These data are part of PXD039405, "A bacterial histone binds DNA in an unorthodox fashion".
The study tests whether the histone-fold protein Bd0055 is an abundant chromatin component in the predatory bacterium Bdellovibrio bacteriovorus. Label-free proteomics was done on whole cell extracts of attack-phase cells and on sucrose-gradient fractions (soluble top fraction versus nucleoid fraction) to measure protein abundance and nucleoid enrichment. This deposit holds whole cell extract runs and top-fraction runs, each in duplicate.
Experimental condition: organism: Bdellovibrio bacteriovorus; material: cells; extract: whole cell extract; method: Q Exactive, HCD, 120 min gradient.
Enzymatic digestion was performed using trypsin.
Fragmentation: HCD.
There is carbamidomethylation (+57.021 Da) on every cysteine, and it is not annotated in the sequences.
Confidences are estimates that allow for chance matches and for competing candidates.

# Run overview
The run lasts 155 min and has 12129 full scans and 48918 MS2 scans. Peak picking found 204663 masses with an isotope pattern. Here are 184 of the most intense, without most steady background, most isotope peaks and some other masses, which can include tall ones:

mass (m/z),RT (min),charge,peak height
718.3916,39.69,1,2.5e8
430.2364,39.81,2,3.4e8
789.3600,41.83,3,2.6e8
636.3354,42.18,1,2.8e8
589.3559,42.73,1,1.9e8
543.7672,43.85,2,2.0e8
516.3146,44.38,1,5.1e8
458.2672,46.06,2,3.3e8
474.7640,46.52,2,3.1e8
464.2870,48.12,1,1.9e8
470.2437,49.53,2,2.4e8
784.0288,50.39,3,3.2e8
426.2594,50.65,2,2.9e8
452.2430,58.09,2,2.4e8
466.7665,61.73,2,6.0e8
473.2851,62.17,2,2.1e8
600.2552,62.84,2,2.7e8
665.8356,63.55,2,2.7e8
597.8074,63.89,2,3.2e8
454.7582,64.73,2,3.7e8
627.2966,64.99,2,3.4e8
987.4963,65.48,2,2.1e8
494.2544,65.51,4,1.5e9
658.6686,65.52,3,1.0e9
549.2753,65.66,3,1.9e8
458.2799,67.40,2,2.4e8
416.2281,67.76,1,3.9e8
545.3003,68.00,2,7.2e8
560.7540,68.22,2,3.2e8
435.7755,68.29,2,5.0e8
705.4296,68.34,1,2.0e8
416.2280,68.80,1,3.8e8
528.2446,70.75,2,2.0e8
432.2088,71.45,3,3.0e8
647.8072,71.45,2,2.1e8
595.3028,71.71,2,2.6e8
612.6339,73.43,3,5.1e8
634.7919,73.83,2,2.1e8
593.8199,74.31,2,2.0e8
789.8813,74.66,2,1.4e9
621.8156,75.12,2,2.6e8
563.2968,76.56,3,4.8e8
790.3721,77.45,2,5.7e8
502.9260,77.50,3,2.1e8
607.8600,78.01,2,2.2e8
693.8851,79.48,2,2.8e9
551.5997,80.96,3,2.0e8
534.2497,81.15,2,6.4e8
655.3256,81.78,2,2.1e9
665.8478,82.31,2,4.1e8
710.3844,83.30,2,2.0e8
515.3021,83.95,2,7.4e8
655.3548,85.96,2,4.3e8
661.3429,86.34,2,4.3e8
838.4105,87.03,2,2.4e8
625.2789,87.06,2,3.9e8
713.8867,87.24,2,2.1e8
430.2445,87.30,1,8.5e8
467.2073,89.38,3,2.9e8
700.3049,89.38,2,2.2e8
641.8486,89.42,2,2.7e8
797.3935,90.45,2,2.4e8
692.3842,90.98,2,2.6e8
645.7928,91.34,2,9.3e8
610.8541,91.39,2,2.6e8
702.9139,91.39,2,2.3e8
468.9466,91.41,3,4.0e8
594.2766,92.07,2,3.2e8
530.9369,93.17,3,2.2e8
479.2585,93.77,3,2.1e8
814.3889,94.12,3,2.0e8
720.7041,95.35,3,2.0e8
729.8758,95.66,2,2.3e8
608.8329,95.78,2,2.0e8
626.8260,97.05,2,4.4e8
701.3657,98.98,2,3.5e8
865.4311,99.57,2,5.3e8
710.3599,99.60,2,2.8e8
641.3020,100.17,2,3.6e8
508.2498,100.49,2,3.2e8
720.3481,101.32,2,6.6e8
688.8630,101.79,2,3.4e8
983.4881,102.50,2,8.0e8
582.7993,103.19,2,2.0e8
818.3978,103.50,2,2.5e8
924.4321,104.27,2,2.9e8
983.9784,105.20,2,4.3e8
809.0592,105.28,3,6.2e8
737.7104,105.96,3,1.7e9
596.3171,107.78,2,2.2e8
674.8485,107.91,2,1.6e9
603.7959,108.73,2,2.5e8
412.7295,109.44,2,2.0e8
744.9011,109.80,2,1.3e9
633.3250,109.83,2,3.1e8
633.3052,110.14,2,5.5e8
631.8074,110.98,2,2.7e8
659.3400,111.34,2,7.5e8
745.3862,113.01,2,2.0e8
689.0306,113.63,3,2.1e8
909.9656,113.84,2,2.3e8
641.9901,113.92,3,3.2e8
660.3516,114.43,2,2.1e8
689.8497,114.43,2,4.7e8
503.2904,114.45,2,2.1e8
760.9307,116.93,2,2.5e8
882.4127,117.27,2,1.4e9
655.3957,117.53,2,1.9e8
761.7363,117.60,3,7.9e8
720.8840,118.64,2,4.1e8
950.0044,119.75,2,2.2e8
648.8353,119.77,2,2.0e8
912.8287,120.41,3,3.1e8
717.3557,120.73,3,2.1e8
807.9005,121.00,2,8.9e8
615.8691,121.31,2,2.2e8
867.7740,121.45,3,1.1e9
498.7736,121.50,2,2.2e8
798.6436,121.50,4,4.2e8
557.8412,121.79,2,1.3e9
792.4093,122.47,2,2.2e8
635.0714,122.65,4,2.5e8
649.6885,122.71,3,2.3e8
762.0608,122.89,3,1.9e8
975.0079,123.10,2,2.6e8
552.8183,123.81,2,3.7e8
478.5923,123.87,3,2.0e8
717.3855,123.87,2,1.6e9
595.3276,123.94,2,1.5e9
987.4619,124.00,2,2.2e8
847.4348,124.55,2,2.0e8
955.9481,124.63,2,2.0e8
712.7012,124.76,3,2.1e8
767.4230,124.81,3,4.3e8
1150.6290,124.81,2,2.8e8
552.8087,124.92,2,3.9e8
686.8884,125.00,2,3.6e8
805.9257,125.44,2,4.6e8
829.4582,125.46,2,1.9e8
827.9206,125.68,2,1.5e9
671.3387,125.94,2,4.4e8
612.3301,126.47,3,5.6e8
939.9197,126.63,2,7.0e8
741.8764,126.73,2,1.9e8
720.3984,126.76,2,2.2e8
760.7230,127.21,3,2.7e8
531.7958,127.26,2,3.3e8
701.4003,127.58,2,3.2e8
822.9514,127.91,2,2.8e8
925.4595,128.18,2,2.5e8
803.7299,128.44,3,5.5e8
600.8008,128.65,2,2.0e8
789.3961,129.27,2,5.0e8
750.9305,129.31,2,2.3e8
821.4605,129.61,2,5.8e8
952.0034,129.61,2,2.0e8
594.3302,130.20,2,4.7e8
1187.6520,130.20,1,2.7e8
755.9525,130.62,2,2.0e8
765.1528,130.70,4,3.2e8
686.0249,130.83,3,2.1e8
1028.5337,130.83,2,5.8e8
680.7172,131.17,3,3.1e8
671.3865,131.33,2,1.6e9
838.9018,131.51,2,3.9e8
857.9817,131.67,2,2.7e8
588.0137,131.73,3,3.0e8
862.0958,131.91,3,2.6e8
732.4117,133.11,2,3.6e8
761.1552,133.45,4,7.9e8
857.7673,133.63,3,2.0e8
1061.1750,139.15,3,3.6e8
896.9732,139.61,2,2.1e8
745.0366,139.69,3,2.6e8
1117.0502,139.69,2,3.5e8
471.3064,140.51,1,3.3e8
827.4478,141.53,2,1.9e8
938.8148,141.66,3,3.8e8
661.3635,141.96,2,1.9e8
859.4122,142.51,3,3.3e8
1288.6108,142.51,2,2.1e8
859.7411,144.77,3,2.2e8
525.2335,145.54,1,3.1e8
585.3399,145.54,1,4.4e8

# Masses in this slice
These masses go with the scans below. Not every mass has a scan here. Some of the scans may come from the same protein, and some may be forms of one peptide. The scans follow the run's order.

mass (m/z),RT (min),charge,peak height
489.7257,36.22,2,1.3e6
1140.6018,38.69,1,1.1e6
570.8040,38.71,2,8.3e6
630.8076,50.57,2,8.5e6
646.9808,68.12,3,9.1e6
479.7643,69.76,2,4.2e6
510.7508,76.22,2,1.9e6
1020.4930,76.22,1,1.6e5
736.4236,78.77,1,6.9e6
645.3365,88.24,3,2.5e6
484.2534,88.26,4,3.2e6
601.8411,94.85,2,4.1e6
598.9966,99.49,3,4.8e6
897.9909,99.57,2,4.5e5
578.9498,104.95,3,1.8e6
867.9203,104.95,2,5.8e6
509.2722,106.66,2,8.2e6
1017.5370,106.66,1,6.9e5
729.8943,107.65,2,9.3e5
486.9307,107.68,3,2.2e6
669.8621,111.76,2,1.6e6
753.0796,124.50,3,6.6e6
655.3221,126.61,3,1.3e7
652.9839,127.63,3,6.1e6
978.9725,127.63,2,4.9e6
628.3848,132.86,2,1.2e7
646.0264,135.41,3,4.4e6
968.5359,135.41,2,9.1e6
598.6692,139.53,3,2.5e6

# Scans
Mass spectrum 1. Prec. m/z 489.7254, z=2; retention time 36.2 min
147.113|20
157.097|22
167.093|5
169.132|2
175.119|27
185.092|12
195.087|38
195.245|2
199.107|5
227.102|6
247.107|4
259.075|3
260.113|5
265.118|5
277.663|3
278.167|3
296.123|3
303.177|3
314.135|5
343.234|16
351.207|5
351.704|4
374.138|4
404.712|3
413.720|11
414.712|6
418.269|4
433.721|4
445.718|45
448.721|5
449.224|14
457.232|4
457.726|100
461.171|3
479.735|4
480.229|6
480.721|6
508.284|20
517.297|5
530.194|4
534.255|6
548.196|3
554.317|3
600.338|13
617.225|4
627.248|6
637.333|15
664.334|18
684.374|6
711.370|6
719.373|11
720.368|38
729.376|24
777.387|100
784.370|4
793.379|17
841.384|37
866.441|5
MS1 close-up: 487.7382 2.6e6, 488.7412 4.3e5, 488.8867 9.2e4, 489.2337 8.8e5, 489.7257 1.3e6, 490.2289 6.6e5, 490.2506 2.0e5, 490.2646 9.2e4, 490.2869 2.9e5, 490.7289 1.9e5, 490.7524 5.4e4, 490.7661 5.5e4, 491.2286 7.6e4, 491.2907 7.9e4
Shortlist:
* HGM(ox)EGYIR, probability 99%
From: Peptidase M48 domain-containing protein (Bd2068, Q6MLE4)
Fragment matches: 175.119 (y1), 508.284 (y4), 637.333 (y5), 784.370 (y6), 841.384 (y7), 195.087 (b2), 720.368 (y6-CH4SO), 777.387 (y7-CH4SO), 627.248 (b6-CH4SO), 167.093 (a2), 457.726 (precursor-CH4SO++), 480.721 (precursor-H2O++)
Apparently also in the isolation window: SPEM(ox)SSPVK, charge 2, m/z 489.23; its peaks: 147.113 (y1), 185.092 (b2), 314.135 (b3), 343.234 (y3), 461.171 (b4), 517.297 (y5), 664.334 (y6), 793.379 (y7)

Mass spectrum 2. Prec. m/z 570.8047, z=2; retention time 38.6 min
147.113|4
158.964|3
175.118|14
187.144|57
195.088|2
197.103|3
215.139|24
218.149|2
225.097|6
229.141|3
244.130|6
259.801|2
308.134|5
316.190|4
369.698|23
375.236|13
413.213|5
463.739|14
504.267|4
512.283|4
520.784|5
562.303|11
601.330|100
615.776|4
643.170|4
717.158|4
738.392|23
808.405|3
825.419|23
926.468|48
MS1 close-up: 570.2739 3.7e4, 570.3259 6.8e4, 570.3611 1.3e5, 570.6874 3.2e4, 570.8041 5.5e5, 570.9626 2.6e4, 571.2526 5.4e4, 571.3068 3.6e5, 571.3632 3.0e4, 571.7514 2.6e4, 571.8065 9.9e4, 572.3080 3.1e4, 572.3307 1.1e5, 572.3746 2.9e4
Shortlist:
* TLTSHPETVR, probability 99%
From: histidine kinase (asgA, Q6MI65)
Fragment matches: 175.118 (y1), 375.236 (y3), 601.330 (y5), 738.392 (y6), 369.698 (y6++), 825.419 (y7), 413.213 (y7++), 926.468 (y8), 463.739 (y8++), 215.139 (b2), 316.190 (b3), 808.405 (y7-NH3), 187.144 (a2), 197.103 (int SH-CO), 225.097 (int SH)

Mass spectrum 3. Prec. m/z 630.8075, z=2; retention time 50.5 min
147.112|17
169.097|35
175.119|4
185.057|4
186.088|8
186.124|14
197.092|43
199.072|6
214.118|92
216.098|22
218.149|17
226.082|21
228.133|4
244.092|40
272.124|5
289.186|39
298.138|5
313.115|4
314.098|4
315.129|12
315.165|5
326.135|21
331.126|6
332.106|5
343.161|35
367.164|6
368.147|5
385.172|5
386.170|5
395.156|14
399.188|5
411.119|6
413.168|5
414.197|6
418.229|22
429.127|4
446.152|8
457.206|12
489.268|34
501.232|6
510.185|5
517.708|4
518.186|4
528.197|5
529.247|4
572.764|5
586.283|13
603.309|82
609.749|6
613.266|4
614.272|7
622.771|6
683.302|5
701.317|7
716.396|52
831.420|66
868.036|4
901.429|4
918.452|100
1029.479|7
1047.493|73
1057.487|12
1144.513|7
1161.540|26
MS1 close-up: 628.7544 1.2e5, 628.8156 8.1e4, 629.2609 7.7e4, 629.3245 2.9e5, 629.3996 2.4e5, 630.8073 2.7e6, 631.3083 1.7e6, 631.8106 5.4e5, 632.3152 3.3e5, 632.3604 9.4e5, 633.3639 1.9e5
Shortlist:
* VNESDINAEAAK, probability 99%
From: Peptidase M48 domain-containing protein (Bd2068, Q6MLE4)
Fragment matches: 147.112 (y1), 218.149 (y2), 289.186 (y3), 418.229 (y4), 489.268 (y5), 603.309 (y6), 716.396 (y7), 831.420 (y8), 918.452 (y9), 1047.493 (y10), 1161.540 (y11), 214.118 (b2), 343.161 (b3), 586.283 (y6-NH3), 901.429 (y9-NH3), 1029.479 (y10-H2O), 1144.513 (y11-NH3), 572.764 (y11-NH3++), 197.092 (b2-NH3), 326.135 (b3-NH3), 413.168 (b4-NH3), 528.197 (b5-NH3), 186.124 (a2), 315.165 (a3), 186.088 (int NA), 216.098 (int NE-CO), 226.082 (int NE-H2O), 228.133 (int IN), 244.092 (int NE), 272.124 (int AEA), 313.115 (int NES-H2O), 314.098 (int ESD-H2O), 315.129 (int NAE), 331.126 (int NES), 332.106 (int ESD), 386.170 (int NAEA), 414.197 (int DINA), 446.152 (int NESD)

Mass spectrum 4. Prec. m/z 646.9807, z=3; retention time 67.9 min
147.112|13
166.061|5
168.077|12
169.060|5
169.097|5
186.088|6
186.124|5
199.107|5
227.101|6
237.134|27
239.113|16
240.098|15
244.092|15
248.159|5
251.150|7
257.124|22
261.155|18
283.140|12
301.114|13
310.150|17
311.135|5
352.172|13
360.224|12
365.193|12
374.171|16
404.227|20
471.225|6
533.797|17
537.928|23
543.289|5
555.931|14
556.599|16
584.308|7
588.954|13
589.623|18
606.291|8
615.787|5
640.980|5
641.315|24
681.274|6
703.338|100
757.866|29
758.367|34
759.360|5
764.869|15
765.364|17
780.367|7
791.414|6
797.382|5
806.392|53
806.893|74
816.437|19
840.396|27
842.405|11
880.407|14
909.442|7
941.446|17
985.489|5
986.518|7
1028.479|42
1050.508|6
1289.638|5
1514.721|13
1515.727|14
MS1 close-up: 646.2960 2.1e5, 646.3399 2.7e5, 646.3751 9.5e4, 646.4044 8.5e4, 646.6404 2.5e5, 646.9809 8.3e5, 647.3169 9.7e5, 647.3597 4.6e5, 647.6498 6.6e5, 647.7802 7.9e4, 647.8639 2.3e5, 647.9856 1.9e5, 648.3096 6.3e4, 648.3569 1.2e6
Shortlist:
* QGAAPPEFISTHPSDQTR, probability 99%
From: Peptidase M48 domain-containing protein (Bd2068, Q6MLE4)
Fragment matches: 404.227 (y3), 606.291 (y5), 703.338 (y6), 352.172 (y6++), 840.396 (y7), 941.446 (y8), 471.225 (y8++), 1028.479 (y9), 1514.721 (y13), 757.866 (y13++), 806.392 (y14++), 186.088 (b2), 257.124 (b3), 797.382 (y14-H2O++), 168.077 (b2-H2O), 169.060 (b2-NH3), 239.113 (b3-H2O), 240.098 (b3-NH3), 310.150 (b4-H2O), 311.135 (b4-NH3), 780.367 (b8-H2O), 759.360 (b15-H2O++), 640.980 (precursor-H2O+++), 641.315 (precursor-NH3+++), 169.097 (int AP), 199.107 (int PE-CO), 227.101 (int PE), 244.092 (int DQ), 374.171 (int PEF), 584.308 (int PPEFI), 758.367 (y13++ iso1), 806.893 (y14++ iso1), 1515.727 (y13 iso1)

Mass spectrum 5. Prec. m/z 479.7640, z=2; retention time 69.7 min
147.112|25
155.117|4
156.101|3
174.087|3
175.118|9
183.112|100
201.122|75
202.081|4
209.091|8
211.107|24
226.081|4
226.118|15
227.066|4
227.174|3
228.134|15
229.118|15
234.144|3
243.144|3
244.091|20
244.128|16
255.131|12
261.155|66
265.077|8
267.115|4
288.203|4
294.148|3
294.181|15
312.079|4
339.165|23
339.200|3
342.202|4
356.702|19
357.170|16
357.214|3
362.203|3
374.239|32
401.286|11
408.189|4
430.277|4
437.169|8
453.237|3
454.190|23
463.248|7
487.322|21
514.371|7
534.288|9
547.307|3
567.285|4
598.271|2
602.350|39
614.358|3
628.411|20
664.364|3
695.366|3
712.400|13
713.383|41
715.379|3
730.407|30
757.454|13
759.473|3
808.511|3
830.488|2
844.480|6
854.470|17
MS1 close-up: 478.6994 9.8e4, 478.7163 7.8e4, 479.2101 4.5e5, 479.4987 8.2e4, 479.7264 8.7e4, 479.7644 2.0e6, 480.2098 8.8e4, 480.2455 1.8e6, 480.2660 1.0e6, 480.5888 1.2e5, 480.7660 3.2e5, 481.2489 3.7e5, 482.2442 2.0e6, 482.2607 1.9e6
Shortlist:
* EVQDLLNK, probability 99%
From: histidine kinase (asgA, Q6MI65)
Fragment matches: 147.112 (y1), 261.155 (y2), 374.239 (y3), 487.322 (y4), 602.350 (y5), 730.407 (y6), 229.118 (b2), 243.144 (y2-H2O), 244.128 (y2-NH3), 357.214 (y3-NH3), 712.400 (y6-H2O), 713.383 (y6-NH3), 356.702 (y6-H2O++), 211.107 (b2-H2O), 339.165 (b3-H2O), 454.190 (b4-H2O), 201.122 (a2), 227.174 (int LL), 228.134 (int VQ), 244.091 (int QD), 342.202 (int DLL)

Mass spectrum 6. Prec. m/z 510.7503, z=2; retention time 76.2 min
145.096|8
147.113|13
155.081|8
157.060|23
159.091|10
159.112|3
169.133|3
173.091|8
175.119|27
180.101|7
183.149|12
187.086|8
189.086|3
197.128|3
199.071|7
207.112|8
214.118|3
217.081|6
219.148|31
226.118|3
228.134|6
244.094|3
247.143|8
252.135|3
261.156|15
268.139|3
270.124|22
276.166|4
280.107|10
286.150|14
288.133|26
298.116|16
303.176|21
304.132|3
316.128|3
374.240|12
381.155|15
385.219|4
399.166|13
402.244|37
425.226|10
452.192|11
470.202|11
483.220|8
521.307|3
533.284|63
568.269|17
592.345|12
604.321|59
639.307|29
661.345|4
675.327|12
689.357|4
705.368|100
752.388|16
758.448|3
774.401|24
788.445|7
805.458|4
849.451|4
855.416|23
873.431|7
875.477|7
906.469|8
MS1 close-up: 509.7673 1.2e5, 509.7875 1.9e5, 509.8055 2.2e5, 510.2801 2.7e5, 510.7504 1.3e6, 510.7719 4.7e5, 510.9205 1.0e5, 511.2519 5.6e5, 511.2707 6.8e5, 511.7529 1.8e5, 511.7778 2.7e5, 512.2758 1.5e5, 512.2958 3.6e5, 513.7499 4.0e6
Shortlist:
* EWTAMVQR, probability 99%
From: Peptidase M48 domain-containing protein (Bd2068, Q6MLE4)
Fragment matches: 175.119 (y1), 303.176 (y2), 402.244 (y3), 533.284 (y4), 604.321 (y5), 705.368 (y6), 316.128 (b2), 286.150 (y2-NH3), 385.219 (y3-NH3), 873.431 (y7-H2O), 298.116 (b2-H2O), 399.166 (b3-H2O), 470.202 (b4-H2O), 288.133 (a2), 145.096 (int TA-CO), 155.081 (int TA-H2O), 173.091 (int TA), 228.134 (int VQ), 304.132 (int TAM), 159.091 (imm W)
Apparently also in the isolation window: LGPLAYETR, charge 2, m/z 510.28; its peaks: 276.166 (y2), 568.269 (y4), 639.307 (y5), 752.388 (y6), 906.469 (y8)

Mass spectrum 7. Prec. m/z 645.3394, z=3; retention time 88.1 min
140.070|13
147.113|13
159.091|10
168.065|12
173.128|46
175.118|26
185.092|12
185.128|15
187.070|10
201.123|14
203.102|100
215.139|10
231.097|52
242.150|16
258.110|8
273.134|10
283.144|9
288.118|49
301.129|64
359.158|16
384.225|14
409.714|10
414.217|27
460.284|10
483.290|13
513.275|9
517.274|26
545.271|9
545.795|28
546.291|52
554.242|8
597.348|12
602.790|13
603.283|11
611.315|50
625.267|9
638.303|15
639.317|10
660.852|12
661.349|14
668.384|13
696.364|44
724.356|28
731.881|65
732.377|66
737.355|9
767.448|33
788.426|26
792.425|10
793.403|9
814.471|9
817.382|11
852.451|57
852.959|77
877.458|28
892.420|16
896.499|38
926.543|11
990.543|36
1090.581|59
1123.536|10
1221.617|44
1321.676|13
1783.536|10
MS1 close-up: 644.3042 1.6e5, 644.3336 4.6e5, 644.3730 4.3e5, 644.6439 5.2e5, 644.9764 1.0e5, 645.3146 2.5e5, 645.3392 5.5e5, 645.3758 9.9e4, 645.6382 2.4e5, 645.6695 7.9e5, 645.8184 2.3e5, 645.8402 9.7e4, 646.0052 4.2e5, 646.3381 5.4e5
Shortlist:
* TEGALAAVMGHEVAHATLR, probability 90%
From: Peptidase M48 domain-containing protein (Bd2068, Q6MLE4)
Fragment matches: 175.118 (y1), 460.284 (y4), 597.348 (y5), 668.384 (y6), 767.448 (y7), 384.225 (y7++), 896.499 (y8), 517.274 (y9++), 1090.581 (y10), 545.795 (y10++), 1221.617 (y11), 611.315 (y11++), 660.852 (y12++), 696.364 (y13++), 731.881 (y14++), 788.426 (y15++), 852.451 (y17++), 231.097 (b2), 288.118 (b3), 359.158 (b4), 602.790 (y11-NH3++), 203.102 (a2), 185.128 (int AL), 187.070 (int EG), 215.139 (int TL), 242.150 (int GAL), 258.110 (int EGA), 661.349 (y12++ iso1), 732.377 (y14++ iso1), 852.959 (y17++ iso1)

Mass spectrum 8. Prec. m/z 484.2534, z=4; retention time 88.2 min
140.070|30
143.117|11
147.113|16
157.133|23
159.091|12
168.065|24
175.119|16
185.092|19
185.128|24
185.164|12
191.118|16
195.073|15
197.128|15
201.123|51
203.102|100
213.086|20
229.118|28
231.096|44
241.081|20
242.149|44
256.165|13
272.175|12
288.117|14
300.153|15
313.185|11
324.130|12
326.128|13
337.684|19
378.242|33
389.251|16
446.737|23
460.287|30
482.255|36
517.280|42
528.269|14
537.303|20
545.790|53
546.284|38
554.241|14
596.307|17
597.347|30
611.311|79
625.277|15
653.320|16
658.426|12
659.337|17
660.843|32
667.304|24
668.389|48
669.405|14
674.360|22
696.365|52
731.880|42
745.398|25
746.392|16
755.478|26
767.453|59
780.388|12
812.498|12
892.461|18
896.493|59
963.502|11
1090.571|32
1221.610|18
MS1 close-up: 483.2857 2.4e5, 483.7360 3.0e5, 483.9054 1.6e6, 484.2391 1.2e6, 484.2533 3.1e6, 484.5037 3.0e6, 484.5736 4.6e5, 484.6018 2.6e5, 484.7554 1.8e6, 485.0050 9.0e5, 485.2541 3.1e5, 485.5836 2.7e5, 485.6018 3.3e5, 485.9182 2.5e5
The same neutral mass as scan 7, in a different charge state and at about the same time. The peaks in common include that scan's y9++, y10, y10++, y11, y11++, y12++, y13++ and y14++.
Shortlist:
* TEGALAAVMGHEVAHATLR, probability 99%
From: Peptidase M48 domain-containing protein (Bd2068, Q6MLE4)
Fragment matches: 175.119 (y1), 389.251 (y3), 460.287 (y4), 597.347 (y5), 668.389 (y6), 767.453 (y7), 896.493 (y8), 517.280 (y9++), 1090.571 (y10), 545.790 (y10++), 1221.610 (y11), 611.311 (y11++), 660.843 (y12++), 696.365 (y13++), 731.880 (y14++), 231.096 (b2), 288.117 (b3), 213.086 (b2-H2O), 596.307 (b7-H2O), 203.102 (a2), 157.133 (int AL-CO), 185.128 (int AL), 201.123 (int EV-CO), 229.118 (int EV), 242.149 (int GAL), 256.165 (int ALA), 300.153 (int EVA), 313.185 (int GALA), 324.130 (int GHE), 326.128 (int MGH)

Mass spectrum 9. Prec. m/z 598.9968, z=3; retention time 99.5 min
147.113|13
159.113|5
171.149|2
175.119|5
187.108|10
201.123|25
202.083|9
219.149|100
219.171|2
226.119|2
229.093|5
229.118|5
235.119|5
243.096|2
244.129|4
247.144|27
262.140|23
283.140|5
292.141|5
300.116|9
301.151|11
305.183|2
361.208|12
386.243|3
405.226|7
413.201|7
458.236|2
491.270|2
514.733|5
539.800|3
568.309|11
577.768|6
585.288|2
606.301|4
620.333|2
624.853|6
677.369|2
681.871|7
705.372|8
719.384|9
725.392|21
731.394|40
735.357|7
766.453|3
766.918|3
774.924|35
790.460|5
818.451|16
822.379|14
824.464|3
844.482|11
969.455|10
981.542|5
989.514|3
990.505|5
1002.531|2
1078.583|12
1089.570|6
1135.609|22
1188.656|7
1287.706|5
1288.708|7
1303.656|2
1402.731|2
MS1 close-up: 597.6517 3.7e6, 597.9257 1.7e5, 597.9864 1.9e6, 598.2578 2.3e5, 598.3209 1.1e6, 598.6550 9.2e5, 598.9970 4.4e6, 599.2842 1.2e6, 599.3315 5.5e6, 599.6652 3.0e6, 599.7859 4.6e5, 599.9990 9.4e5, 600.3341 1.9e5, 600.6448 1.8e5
Shortlist:
* FVVSNIGPHLPSSVVDK, probability 99%
From: histidine kinase (asgA, Q6MI65)
Fragment matches: 147.113 (y1), 262.140 (y2), 361.208 (y3), 731.394 (y7), 844.482 (y8), 981.542 (y9), 491.270 (y9++), 1078.583 (y10), 539.800 (y10++), 1135.609 (y11), 568.309 (y11++), 681.871 (y13++), 725.392 (y14++), 774.924 (y15++), 824.464 (y16++), 247.144 (b2), 624.853 (b12++), 244.129 (y2-H2O), 219.149 (a2), 159.113 (int VS-CO), 187.108 (int VS), 202.083 (int SN), 235.119 (int PH), 283.140 (int VSN-H2O), 292.141 (int GPH), 301.151 (int VSN), 405.226 (int IGPH), 585.288 (int PSSVVD)

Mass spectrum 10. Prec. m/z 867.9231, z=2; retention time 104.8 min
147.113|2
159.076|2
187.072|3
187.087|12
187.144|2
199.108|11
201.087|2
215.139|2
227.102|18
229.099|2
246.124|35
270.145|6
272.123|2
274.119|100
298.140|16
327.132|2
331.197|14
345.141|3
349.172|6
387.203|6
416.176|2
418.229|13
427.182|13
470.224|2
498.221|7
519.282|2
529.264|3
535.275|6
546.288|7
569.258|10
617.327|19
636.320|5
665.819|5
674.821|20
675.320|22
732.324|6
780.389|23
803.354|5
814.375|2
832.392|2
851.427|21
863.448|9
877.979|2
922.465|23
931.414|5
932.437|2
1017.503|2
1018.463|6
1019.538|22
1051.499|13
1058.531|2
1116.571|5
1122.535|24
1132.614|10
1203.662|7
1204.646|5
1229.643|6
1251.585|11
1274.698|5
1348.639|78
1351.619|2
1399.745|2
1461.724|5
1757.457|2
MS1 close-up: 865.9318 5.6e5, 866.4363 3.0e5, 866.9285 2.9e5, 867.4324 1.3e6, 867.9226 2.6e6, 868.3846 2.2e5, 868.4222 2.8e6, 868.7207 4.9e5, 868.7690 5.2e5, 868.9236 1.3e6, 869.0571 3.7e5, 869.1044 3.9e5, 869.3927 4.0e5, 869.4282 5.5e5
Shortlist:
* SWLPEAEAAYAQSPSK, probability 99%
From: Peptidase M48 domain-containing protein (Bd2068, Q6MLE4)
Fragment matches: 147.113 (y1), 331.197 (y3), 418.229 (y4), 546.288 (y5), 617.327 (y6), 780.389 (y7), 851.427 (y8), 922.465 (y9), 1051.499 (y10), 1122.535 (y11), 1251.585 (y12), 1348.639 (y13), 674.821 (y13++), 1461.724 (y14), 274.119 (b2), 387.203 (b3), 529.264 (y5-NH3), 665.819 (y13-H2O++), 246.124 (a2), 199.108 (int PE-CO), 201.087 (int EA), 227.102 (int PE), 272.123 (int AEA), 298.140 (int PEA), 427.182 (int PEAE), 498.221 (int PEAEA), 569.258 (int PEAEAA), 675.320 (y13++ iso1)

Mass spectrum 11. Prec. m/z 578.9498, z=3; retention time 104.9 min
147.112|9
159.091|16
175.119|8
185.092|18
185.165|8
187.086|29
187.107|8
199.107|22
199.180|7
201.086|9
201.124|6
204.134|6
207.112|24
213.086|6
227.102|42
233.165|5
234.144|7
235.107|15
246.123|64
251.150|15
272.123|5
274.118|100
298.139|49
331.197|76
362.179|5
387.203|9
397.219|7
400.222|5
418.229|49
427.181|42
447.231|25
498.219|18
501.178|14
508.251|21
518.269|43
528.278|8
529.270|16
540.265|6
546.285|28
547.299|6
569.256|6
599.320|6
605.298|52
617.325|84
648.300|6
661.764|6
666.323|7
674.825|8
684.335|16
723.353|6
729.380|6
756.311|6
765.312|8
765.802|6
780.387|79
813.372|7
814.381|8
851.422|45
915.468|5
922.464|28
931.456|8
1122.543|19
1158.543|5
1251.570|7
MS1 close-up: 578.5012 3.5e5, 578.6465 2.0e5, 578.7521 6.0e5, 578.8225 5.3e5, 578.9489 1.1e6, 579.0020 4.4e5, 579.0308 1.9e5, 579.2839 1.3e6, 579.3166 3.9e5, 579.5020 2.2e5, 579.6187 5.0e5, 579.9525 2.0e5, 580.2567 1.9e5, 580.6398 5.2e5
The same neutral mass as scan 10, in a different charge state and at about the same time. Recurring here: scan 10's y5, y6, y7, y8, y9, y11, y12 and y13++.
Shortlist:
* SWLPEAEAAYAQSPSK, probability 99%
From: Peptidase M48 domain-containing protein (Bd2068, Q6MLE4)
Fragment matches: 147.112 (y1), 234.144 (y2), 331.197 (y3), 418.229 (y4), 546.285 (y5), 617.325 (y6), 780.387 (y7), 851.422 (y8), 922.464 (y9), 1122.543 (y11), 1251.570 (y12), 674.825 (y13++), 274.118 (b2), 387.203 (b3), 684.335 (b6), 813.372 (b7), 400.222 (y4-H2O), 528.278 (y5-H2O), 599.320 (y6-H2O), 666.323 (b6-H2O), 246.123 (a2), 185.092 (int SP), 199.107 (int PE-CO), 201.086 (int EA), 207.112 (int AY-CO), 227.102 (int PE), 235.107 (int AY), 272.123 (int AEA), 298.139 (int PEA), 427.181 (int PEAE), 498.219 (int PEAEA), 569.256 (int PEAEAA), 159.091 (imm W)

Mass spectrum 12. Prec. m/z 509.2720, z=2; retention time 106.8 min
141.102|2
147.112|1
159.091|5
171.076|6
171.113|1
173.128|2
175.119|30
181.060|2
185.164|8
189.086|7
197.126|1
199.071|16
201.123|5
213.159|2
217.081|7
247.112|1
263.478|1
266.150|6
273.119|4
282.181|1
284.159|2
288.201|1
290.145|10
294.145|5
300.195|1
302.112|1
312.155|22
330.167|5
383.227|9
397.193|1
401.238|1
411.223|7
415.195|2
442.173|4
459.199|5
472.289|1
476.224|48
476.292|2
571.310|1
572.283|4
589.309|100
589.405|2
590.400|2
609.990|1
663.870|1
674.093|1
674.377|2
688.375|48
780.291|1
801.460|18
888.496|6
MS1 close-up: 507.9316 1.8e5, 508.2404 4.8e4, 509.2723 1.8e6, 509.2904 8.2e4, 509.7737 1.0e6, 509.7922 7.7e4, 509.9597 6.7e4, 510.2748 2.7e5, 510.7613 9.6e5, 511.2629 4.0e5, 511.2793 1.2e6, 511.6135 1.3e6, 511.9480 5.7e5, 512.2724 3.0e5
Shortlist:
* ESLVLWDR, probability 99%
From: Peptidase M48 domain-containing protein (Bd2068, Q6MLE4)
Fragment matches: 175.119 (y1), 290.145 (y2), 476.224 (y3), 589.309 (y4), 688.375 (y5), 801.460 (y6), 401.238 (y6++), 888.496 (y7), 217.081 (b2), 330.167 (b3), 273.119 (y2-NH3), 459.199 (y3-NH3), 572.283 (y4-NH3), 199.071 (b2-H2O), 312.155 (b3-H2O), 411.223 (b4-H2O), 189.086 (a2), 173.128 (int SL-CO), 185.164 (int LV-CO), 201.123 (int SL), 213.159 (int LV), 302.112 (int WD), 415.195 (int LWD), 159.091 (imm W)

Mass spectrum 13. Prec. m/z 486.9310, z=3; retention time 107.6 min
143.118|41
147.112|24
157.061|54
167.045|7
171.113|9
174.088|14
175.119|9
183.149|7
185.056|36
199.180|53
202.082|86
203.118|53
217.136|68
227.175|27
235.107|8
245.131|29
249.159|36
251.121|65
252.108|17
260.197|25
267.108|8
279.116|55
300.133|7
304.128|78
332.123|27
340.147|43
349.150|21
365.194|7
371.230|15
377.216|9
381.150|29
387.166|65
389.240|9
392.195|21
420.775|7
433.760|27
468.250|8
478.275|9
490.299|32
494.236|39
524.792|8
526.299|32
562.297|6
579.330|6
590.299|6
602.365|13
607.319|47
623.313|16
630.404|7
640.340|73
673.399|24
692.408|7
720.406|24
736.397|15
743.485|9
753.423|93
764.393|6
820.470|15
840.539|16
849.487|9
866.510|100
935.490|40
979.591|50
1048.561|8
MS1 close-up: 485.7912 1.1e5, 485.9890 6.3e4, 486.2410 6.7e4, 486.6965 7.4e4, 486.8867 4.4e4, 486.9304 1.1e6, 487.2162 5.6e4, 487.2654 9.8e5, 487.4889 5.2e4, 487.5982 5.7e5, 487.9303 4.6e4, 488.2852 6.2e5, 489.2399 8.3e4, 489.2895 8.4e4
Shortlist:
* SNFMILINHELK, probability 99%
From: histidine kinase (asgA, Q6MI65)
Fragment matches: 147.112 (y1), 260.197 (y2), 389.240 (y3), 526.299 (y4), 640.340 (y5), 753.423 (y6), 377.216 (y6++), 866.510 (y7), 433.760 (y7++), 979.591 (y8), 490.299 (y8++), 202.082 (b2), 349.150 (b3), 371.230 (y3-H2O), 623.313 (y5-NH3), 736.397 (y6-NH3), 849.487 (y7-NH3), 185.056 (b2-NH3), 332.123 (b3-NH3), 174.088 (a2), 365.194 (int INH), 381.150 (int NHE), 478.275 (int LINH), 494.236 (int INHE)

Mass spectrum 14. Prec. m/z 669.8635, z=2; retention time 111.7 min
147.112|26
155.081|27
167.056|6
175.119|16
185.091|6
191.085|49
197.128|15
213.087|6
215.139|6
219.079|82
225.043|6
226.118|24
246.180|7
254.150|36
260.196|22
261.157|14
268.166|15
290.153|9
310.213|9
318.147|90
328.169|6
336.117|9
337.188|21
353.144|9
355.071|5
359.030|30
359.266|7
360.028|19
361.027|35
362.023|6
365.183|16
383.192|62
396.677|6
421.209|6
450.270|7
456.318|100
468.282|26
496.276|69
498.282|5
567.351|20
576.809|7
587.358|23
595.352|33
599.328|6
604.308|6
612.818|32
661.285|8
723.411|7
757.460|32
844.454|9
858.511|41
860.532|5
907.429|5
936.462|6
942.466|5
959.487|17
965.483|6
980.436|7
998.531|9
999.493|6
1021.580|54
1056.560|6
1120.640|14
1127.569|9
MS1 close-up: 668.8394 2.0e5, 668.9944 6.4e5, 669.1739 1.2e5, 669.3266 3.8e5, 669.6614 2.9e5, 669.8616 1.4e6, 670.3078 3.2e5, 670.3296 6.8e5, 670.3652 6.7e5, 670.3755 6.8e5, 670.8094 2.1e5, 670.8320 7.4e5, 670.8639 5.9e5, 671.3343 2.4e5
Shortlist:
* M(ox)AVYTGIMPVLK, probability 99%
From: Peptidase M48 domain-containing protein (Bd2068, Q6MLE4)
Fragment matches: 147.112 (y1), 260.196 (y2), 359.266 (y3), 456.318 (y4), 587.358 (y5), 757.460 (y7), 858.511 (y8), 1021.580 (y9), 1120.640 (y10), 219.079 (b2), 318.147 (b3), 155.081 (b2-CH4SO), 254.150 (b3-CH4SO), 191.085 (a2), 290.153 (a3), 197.128 (int PV), 310.213 (int PVL), 328.169 (int MPV), 421.209 (int VYTG)

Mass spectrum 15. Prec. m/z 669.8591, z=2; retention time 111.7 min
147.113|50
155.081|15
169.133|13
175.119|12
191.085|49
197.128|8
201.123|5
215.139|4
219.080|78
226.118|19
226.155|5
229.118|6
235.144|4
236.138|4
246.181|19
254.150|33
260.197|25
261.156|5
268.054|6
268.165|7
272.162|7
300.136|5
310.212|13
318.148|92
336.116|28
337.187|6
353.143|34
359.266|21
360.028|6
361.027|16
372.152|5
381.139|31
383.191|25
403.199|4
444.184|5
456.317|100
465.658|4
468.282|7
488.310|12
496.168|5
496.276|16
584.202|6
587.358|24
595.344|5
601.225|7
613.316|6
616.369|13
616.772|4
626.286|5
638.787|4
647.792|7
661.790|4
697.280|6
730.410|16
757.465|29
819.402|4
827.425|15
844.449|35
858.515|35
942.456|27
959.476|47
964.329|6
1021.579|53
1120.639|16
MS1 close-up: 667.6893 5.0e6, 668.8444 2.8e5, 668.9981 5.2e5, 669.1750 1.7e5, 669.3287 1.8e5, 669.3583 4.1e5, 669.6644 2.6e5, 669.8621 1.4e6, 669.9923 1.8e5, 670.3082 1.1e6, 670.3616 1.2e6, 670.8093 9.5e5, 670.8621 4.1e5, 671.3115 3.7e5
Same precursor as scan 14 and at about the same time. Shared peaks include that scan's y2, y3, y4, y5, y7, y8, y9 and y10.
Shortlist:
* M(ox)AVYTGIMPVLK, probability 99%
From: Peptidase M48 domain-containing protein (Bd2068, Q6MLE4)
Fragment matches: 147.113 (y1), 260.197 (y2), 359.266 (y3), 456.317 (y4), 587.358 (y5), 757.465 (y7), 858.515 (y8), 1021.579 (y9), 1120.639 (y10), 219.080 (b2), 318.148 (b3), 155.081 (b2-CH4SO), 254.150 (b3-CH4SO), 300.136 (b3-H2O), 819.402 (b8-CH4SO), 191.085 (a2), 169.133 (int PV-CO), 197.128 (int PV), 272.162 (int TGI), 310.212 (int PVL), 403.199 (int TGIM)

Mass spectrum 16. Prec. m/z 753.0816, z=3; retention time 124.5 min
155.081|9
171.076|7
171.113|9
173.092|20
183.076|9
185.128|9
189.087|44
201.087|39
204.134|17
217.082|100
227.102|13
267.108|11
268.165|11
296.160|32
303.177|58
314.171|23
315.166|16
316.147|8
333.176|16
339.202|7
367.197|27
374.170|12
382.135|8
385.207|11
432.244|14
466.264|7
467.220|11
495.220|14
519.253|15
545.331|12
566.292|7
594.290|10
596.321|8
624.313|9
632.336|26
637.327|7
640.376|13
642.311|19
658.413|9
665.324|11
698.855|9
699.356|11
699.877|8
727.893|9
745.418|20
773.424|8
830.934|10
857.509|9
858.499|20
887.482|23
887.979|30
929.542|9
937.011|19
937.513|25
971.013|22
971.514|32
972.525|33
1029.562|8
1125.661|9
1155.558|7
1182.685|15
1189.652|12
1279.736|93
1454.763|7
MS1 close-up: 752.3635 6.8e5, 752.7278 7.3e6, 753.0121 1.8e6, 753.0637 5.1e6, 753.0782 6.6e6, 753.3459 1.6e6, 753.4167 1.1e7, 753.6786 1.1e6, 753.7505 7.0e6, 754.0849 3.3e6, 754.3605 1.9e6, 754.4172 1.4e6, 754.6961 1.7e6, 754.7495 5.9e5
Shortlist:
* EALAVLDEHPGPVALIITDQR, probability 99%
From: histidine kinase (asgA, Q6MI65)
Fragment matches: 303.177 (y2), 519.253 (y4), 632.336 (y5), 745.418 (y6), 858.499 (y7), 929.542 (y8), 1125.661 (y10), 1182.685 (y11), 1279.736 (y12), 640.376 (y12++), 773.424 (y14++), 830.934 (y15++), 887.482 (y16++), 937.011 (y17++), 972.525 (y18++), 201.087 (b2), 314.171 (b3), 385.207 (b4), 183.076 (b2-H2O), 296.160 (b3-H2O), 367.197 (b4-H2O), 466.264 (b5-H2O), 173.092 (a2), 155.081 (int PG), 171.113 (int AV), 185.128 (int AL), 189.087 (int TD-CO), 217.082 (int TD), 267.108 (int EH), 268.165 (int PVA), 382.135 (int DEH), 495.220 (int LDEH), 887.979 (y16++ iso1), 937.513 (y17++ iso1)

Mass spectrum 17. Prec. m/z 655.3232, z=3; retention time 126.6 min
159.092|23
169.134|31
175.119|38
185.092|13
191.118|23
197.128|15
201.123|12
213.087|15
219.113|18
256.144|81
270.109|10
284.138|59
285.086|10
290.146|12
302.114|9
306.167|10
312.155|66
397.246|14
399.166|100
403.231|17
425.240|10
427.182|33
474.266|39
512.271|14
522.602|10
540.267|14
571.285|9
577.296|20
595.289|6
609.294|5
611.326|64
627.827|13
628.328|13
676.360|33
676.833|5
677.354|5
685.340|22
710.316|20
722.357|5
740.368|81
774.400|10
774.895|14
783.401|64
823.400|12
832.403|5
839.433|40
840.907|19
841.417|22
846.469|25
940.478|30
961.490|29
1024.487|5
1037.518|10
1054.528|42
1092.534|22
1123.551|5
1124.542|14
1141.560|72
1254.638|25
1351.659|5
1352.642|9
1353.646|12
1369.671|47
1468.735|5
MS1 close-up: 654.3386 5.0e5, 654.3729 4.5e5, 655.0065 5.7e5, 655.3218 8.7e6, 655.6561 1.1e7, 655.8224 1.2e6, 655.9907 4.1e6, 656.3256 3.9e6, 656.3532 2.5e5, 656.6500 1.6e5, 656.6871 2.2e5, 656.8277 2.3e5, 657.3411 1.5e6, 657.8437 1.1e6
Shortlist:
* PWDPVDLSNTVEHAIDR, probability 99%
From: histidine kinase (asgA, Q6MI65)
Fragment matches: 175.119 (y1), 290.146 (y2), 403.231 (y3), 474.266 (y4), 611.326 (y5), 306.167 (y5++), 740.368 (y6), 839.433 (y7), 940.478 (y8), 1054.528 (y9), 1141.560 (y10), 571.285 (y10++), 1254.638 (y11), 627.827 (y11++), 1369.671 (y12), 685.340 (y12++), 1468.735 (y13), 783.401 (y14++), 522.602 (y14+++), 840.907 (y15++), 284.138 (b2), 399.166 (b3), 595.289 (b5), 710.316 (b6), 823.400 (b7), 1353.646 (b12), 722.357 (y6-H2O), 1123.551 (y10-H2O), 1124.542 (y10-NH3), 1351.659 (y12-H2O), 1352.642 (y12-NH3), 676.833 (y12-NH3++), 774.400 (y14-H2O++), 774.895 (y14-NH3++), 832.403 (y15-NH3++), 256.144 (a2), 169.134 (int PV-CO), 185.092 (int DP-CO), 197.128 (int PV), 201.123 (int LS), 213.087 (int DP), 302.114 (int WD), 312.155 (int DPV), 425.240 (int PVDL), 427.182 (int DPVD), 512.271 (int PVDLS), 159.092 (imm W), 628.328 (y11++ iso1)

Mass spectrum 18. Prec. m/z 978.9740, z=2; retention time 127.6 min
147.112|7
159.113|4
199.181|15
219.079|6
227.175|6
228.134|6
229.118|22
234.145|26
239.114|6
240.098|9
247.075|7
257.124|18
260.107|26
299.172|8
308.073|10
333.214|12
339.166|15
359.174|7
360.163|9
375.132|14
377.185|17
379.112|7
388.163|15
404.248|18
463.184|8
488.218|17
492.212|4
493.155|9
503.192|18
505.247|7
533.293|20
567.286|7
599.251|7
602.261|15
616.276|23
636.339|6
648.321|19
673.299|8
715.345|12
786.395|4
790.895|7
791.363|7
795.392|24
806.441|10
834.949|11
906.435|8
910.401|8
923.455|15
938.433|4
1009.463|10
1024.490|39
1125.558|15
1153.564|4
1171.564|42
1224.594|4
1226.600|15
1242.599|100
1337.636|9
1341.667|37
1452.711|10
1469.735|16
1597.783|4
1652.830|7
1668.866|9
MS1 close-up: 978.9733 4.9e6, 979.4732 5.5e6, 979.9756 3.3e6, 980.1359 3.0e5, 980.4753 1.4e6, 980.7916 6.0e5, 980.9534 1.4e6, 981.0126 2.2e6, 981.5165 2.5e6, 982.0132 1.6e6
Shortlist:
* IDMQQVAFTQFDEAVSK, probability 99%
From: histidine kinase (asgA, Q6MI65)
Fragment matches: 147.112 (y1), 234.145 (y2), 333.214 (y3), 404.248 (y4), 533.293 (y5), 648.321 (y6), 795.392 (y7), 923.455 (y8), 1024.490 (y9), 1171.564 (y10), 1242.599 (y11), 1341.667 (y12), 1469.735 (y13), 1597.783 (y14), 229.118 (b2), 360.163 (b3), 488.218 (b4), 616.276 (b5), 715.345 (b6), 1153.564 (y10-H2O), 1224.594 (y11-H2O), 1452.711 (y13-NH3), 599.251 (b5-NH3), 219.079 (int DM-CO), 228.134 (int QV), 247.075 (int DM), 257.124 (int QQ), 260.107 (int MQ), 299.172 (int QVA), 359.174 (int FTQ-H2O), 375.132 (int DMQ), 377.185 (int FTQ), 388.163 (int MQQ), 463.184 (int FDEA), 492.212 (int TQFD), 503.192 (int DMQQ)

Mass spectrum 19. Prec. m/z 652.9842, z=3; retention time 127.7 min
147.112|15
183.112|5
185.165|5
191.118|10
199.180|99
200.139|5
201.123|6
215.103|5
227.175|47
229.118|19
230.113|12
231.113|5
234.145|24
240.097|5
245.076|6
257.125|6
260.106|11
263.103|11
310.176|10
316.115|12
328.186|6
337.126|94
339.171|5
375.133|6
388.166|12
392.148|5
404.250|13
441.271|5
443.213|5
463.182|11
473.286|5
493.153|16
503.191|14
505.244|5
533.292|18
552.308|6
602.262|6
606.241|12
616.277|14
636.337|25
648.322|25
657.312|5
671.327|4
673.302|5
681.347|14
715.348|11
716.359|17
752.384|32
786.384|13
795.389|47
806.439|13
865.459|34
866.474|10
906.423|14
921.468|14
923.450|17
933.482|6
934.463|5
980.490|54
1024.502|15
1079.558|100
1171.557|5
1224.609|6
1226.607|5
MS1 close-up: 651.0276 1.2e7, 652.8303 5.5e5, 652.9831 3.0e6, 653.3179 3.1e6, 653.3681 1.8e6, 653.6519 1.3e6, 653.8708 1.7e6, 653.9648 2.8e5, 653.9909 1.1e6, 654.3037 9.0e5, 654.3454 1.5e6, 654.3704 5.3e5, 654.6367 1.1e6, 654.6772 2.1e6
Same neutral mass as scan 18, at another charge and at about the same time. Recurring here: scan 18's y2, y4, y5, y6, y7, y8, y9 and y10.
Shortlist:
* IDMQQVAFTQFDEAVSK, probability 99%
From: histidine kinase (asgA, Q6MI65)
Fragment matches: 147.112 (y1), 234.145 (y2), 404.250 (y4), 533.292 (y5), 648.322 (y6), 795.389 (y7), 923.450 (y8), 1024.502 (y9), 1171.557 (y10), 671.327 (y12++), 229.118 (b2), 616.277 (b5), 715.348 (b6), 786.384 (b7), 906.423 (y8-NH3), 1224.609 (y11-H2O), 201.123 (a2), 316.115 (int DEA), 375.133 (int DMQ), 388.166 (int MQQ), 392.148 (int FDE), 463.182 (int FDEA), 503.191 (int DMQQ)
Apparently also in the isolation window: LIVDLAEELYK, charge 2, m/z 653.37; its peaks: 227.175 (b2), 310.176 (y2), 441.271 (b4), 681.347 (y5), 752.384 (y6), 980.490 (y8), 1079.558 (y9)

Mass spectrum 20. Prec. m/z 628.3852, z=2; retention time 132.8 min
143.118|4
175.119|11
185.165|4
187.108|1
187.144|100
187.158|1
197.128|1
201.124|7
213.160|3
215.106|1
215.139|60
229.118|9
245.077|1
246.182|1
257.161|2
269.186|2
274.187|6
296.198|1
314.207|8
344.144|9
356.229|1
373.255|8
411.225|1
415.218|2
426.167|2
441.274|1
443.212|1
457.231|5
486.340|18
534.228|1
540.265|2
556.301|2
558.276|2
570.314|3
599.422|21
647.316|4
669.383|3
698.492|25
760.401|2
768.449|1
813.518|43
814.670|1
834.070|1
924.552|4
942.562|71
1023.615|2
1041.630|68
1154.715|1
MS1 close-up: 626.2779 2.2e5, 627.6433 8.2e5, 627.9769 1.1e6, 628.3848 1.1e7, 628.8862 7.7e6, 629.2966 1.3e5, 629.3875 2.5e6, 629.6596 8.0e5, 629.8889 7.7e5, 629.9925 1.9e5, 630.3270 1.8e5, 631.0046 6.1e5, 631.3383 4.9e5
Shortlist:
* TLVEDVLLVVR, probability 99%
From: histidine kinase (asgA, Q6MI65)
Fragment matches: 175.119 (y1), 274.187 (y2), 373.255 (y3), 486.340 (y4), 599.422 (y5), 698.492 (y6), 813.518 (y7), 942.562 (y8), 1041.630 (y9), 1154.715 (y10), 215.139 (b2), 314.207 (b3), 558.276 (b5), 257.161 (y2-NH3), 356.229 (y3-NH3), 924.552 (y8-H2O), 1023.615 (y9-H2O), 197.128 (b2-H2O), 296.198 (b3-H2O), 540.265 (b5-H2O), 187.144 (a2), 185.165 (int LV-CO), 201.124 (int VE-CO), 213.160 (int LV), 229.118 (int VE), 245.077 (int ED), 344.144 (int VED), 443.212 (int VEDV), 457.231 (int LVED)

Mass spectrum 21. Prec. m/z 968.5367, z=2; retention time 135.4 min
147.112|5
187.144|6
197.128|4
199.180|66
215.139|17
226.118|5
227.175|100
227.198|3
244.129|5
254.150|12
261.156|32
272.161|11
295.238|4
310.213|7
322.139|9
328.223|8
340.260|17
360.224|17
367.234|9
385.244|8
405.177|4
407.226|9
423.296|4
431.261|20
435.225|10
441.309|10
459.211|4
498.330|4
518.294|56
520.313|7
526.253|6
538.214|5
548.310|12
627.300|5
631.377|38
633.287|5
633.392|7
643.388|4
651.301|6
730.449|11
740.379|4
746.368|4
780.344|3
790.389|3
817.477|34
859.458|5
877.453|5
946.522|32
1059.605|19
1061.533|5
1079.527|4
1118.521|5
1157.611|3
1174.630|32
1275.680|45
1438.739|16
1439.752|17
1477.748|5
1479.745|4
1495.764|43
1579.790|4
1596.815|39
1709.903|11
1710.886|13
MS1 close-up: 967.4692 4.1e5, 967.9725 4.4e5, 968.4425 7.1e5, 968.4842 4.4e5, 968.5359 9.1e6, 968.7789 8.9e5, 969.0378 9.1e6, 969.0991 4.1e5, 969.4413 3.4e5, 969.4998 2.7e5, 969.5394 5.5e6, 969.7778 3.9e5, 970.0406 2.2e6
Shortlist:
* ILLTGYTDLESVISAVNK, probability 99%
From: histidine kinase (asgA, Q6MI65)
Fragment matches: 147.112 (y1), 261.156 (y2), 360.224 (y3), 431.261 (y4), 518.294 (y5), 631.377 (y6), 730.449 (y7), 817.477 (y8), 946.522 (y9), 1059.605 (y10), 1174.630 (y11), 1275.680 (y12), 1438.739 (y13), 1495.764 (y14), 1596.815 (y15), 1709.903 (y16), 227.175 (b2), 340.260 (b3), 441.309 (b4), 498.330 (b5), 244.129 (y2-NH3), 1157.611 (y11-NH3), 1477.748 (y14-H2O), 1579.790 (y15-NH3), 790.389 (y15-NH3++), 423.296 (b4-H2O), 643.388 (b6-H2O), 859.458 (b8-H2O), 199.180 (a2), 187.144 (int LT-CO), 197.128 (int LT-H2O), 215.139 (int LT), 254.150 (int LTG-H2O), 272.161 (int LTG), 310.213 (int LLT-H2O), 322.139 (int TGY), 328.223 (int LLT), 385.244 (int LLTG), 435.225 (int LTGY), 459.211 (int TDLE), 1439.752 (y13 iso1)

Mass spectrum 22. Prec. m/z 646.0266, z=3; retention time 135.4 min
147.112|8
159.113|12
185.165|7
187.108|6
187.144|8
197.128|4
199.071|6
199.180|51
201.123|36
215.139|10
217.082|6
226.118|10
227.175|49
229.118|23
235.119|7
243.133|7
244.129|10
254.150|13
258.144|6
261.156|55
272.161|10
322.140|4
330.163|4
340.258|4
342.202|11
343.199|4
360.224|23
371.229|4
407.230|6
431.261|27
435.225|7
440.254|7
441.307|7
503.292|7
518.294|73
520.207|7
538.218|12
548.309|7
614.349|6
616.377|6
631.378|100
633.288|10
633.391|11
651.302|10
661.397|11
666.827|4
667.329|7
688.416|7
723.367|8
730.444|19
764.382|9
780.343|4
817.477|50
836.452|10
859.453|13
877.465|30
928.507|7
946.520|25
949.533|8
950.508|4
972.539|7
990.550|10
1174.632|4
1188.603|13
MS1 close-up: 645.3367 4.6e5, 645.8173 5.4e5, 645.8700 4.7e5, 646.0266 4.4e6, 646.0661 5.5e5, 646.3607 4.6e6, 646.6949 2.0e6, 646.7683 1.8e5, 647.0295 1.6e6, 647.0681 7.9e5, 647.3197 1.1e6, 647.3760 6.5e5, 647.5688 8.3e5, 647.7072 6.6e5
Same neutral mass as scan 21, in a different charge state and at about the same time. Shared peaks include that scan's y3, y4, y5, y6, y7, y8, y9 and y11.
Shortlist:
* ILLTGYTDLESVISAVNK, probability 99%
From: histidine kinase (asgA, Q6MI65)
Fragment matches: 147.112 (y1), 261.156 (y2), 360.224 (y3), 431.261 (y4), 518.294 (y5), 631.378 (y6), 730.444 (y7), 817.477 (y8), 946.520 (y9), 1174.632 (y11), 227.175 (b2), 340.258 (b3), 441.307 (b4), 661.397 (b6), 877.465 (b8), 990.550 (b9), 244.129 (y2-NH3), 343.199 (y3-NH3), 614.349 (y6-NH3), 928.507 (y9-H2O), 859.453 (b8-H2O), 972.539 (b9-H2O), 199.180 (a2), 159.113 (int SV-CO), 187.108 (int SV), 187.144 (int LT-CO), 197.128 (int LT-H2O), 199.071 (int TD-H2O), 201.123 (int IS), 215.139 (int LT), 217.082 (int TD), 229.118 (int DL), 243.133 (int LE), 254.150 (int LTG-H2O), 258.144 (int SAV), 272.161 (int LTG), 322.140 (int TGY), 371.229 (int VISA), 435.225 (int LTGY)

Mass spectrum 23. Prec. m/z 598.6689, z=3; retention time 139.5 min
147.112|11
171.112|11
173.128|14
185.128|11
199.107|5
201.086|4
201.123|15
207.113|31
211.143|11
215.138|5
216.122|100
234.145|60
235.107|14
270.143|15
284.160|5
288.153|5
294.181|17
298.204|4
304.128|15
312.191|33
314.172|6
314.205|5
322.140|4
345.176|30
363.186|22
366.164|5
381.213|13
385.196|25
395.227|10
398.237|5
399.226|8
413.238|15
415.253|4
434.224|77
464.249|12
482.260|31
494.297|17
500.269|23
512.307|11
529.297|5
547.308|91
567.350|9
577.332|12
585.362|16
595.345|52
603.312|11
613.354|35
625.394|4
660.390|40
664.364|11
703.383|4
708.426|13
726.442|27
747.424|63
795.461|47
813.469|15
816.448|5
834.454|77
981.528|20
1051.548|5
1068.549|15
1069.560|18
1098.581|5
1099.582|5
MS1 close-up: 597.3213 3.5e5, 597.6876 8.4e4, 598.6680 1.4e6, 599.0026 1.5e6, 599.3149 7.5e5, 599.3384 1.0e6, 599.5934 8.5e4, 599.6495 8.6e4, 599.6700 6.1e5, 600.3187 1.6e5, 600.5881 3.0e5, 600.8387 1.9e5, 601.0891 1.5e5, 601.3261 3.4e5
Shortlist:
* TPLTSILSFSSLLAESK, probability 98%
From: histidine kinase (asgA, Q6MI65)
Fragment matches: 147.112 (y1), 234.145 (y2), 363.186 (y3), 434.224 (y4), 547.308 (y5), 660.390 (y6), 747.424 (y7), 834.454 (y8), 981.528 (y9), 1068.549 (y10), 199.107 (b2), 312.191 (b3), 413.238 (b4), 500.269 (b5), 613.354 (b6), 726.442 (b7), 813.469 (b8), 345.176 (y3-H2O), 529.297 (y5-H2O), 816.448 (y8-H2O), 294.181 (b3-H2O), 395.227 (b4-H2O), 482.260 (b5-H2O), 595.345 (b6-H2O), 708.426 (b7-H2O), 795.461 (b8-H2O), 171.112 (a2), 585.362 (a6), 173.128 (int SI-CO), 185.128 (int LA), 201.086 (int AE), 201.123 (int SI), 207.113 (int SF-CO), 211.143 (int PL), 215.138 (int LT), 235.107 (int SF), 270.143 (int SSL-H2O), 288.153 (int SSL), 304.128 (int SFS-H2O), 314.172 (int LAE), 314.205 (int SIL), 322.140 (int SFS), 399.226 (int PLTS), 415.253 (int LTSI), 512.307 (int PLTSI), 625.394 (int PLTSIL), 1069.560 (y10 iso1)

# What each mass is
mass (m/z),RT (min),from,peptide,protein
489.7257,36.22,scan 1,HGM(ox)EGYIR,Peptidase M48 domain-containing protein (Q6MLE4)
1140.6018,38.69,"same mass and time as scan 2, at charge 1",TLTSHPETVR,asgA
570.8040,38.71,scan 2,TLTSHPETVR,asgA
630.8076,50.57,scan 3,VNESDINAEAAK,Peptidase M48 domain-containing protein (Q6MLE4)
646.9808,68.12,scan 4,QGAAPPEFISTHPSDQTR,Peptidase M48 domain-containing protein (Q6MLE4)
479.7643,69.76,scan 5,EVQDLLNK,asgA
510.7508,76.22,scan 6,EWTAMVQR,Peptidase M48 domain-containing protein (Q6MLE4)
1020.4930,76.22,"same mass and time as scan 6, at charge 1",EWTAMVQR,Peptidase M48 domain-containing protein (Q6MLE4)
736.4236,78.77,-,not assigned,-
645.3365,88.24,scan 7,TEGALAAVMGHEVAHATLR,Peptidase M48 domain-containing protein (Q6MLE4)
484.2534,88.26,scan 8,TEGALAAVMGHEVAHATLR,Peptidase M48 domain-containing protein (Q6MLE4)
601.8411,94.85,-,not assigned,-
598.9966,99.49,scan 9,FVVSNIGPHLPSSVVDK,asgA
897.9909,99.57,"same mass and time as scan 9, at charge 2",FVVSNIGPHLPSSVVDK,asgA
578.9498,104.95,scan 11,SWLPEAEAAYAQSPSK,Peptidase M48 domain-containing protein (Q6MLE4)
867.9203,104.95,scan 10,SWLPEAEAAYAQSPSK,Peptidase M48 domain-containing protein (Q6MLE4)
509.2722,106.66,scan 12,ESLVLWDR,Peptidase M48 domain-containing protein (Q6MLE4)
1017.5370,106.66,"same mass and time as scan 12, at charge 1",ESLVLWDR,Peptidase M48 domain-containing protein (Q6MLE4)
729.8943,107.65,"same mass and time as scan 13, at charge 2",SNFMILINHELK,asgA
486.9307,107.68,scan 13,SNFMILINHELK,asgA
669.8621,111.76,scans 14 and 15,M(ox)AVYTGIMPVLK,Peptidase M48 domain-containing protein (Q6MLE4)
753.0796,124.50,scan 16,EALAVLDEHPGPVALIITDQR,asgA
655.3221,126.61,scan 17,PWDPVDLSNTVEHAIDR,asgA
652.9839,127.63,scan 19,IDMQQVAFTQFDEAVSK,asgA
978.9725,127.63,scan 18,IDMQQVAFTQFDEAVSK,asgA
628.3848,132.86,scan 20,TLVEDVLLVVR,asgA
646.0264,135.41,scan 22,ILLTGYTDLESVISAVNK,asgA
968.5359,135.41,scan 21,ILLTGYTDLESVISAVNK,asgA
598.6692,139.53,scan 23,TPLTSILSFSSLLAESK,asgA

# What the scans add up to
- Scans 1, 3, 4, 6, 7, 8, 10, 11, 12, 14 and 15: 8 peptides of Peptidase M48 domain-containing protein (Bd2068, Q6MLE4). These scans cover residues 37-48, 64-71, 106-144, 219-226, 232-249 and 255-270 of its 278 residues.
- Scans 2, 5, 9, 13, 16, 17, 18, 19, 20, 21, 22 and 23: 10 peptides of histidine kinase (asgA, Q6MI65). These scans cover residues 81-101, 114-141, 151-167, 196-224, 245-255, 263-287 and 342-358 of its 412 residues.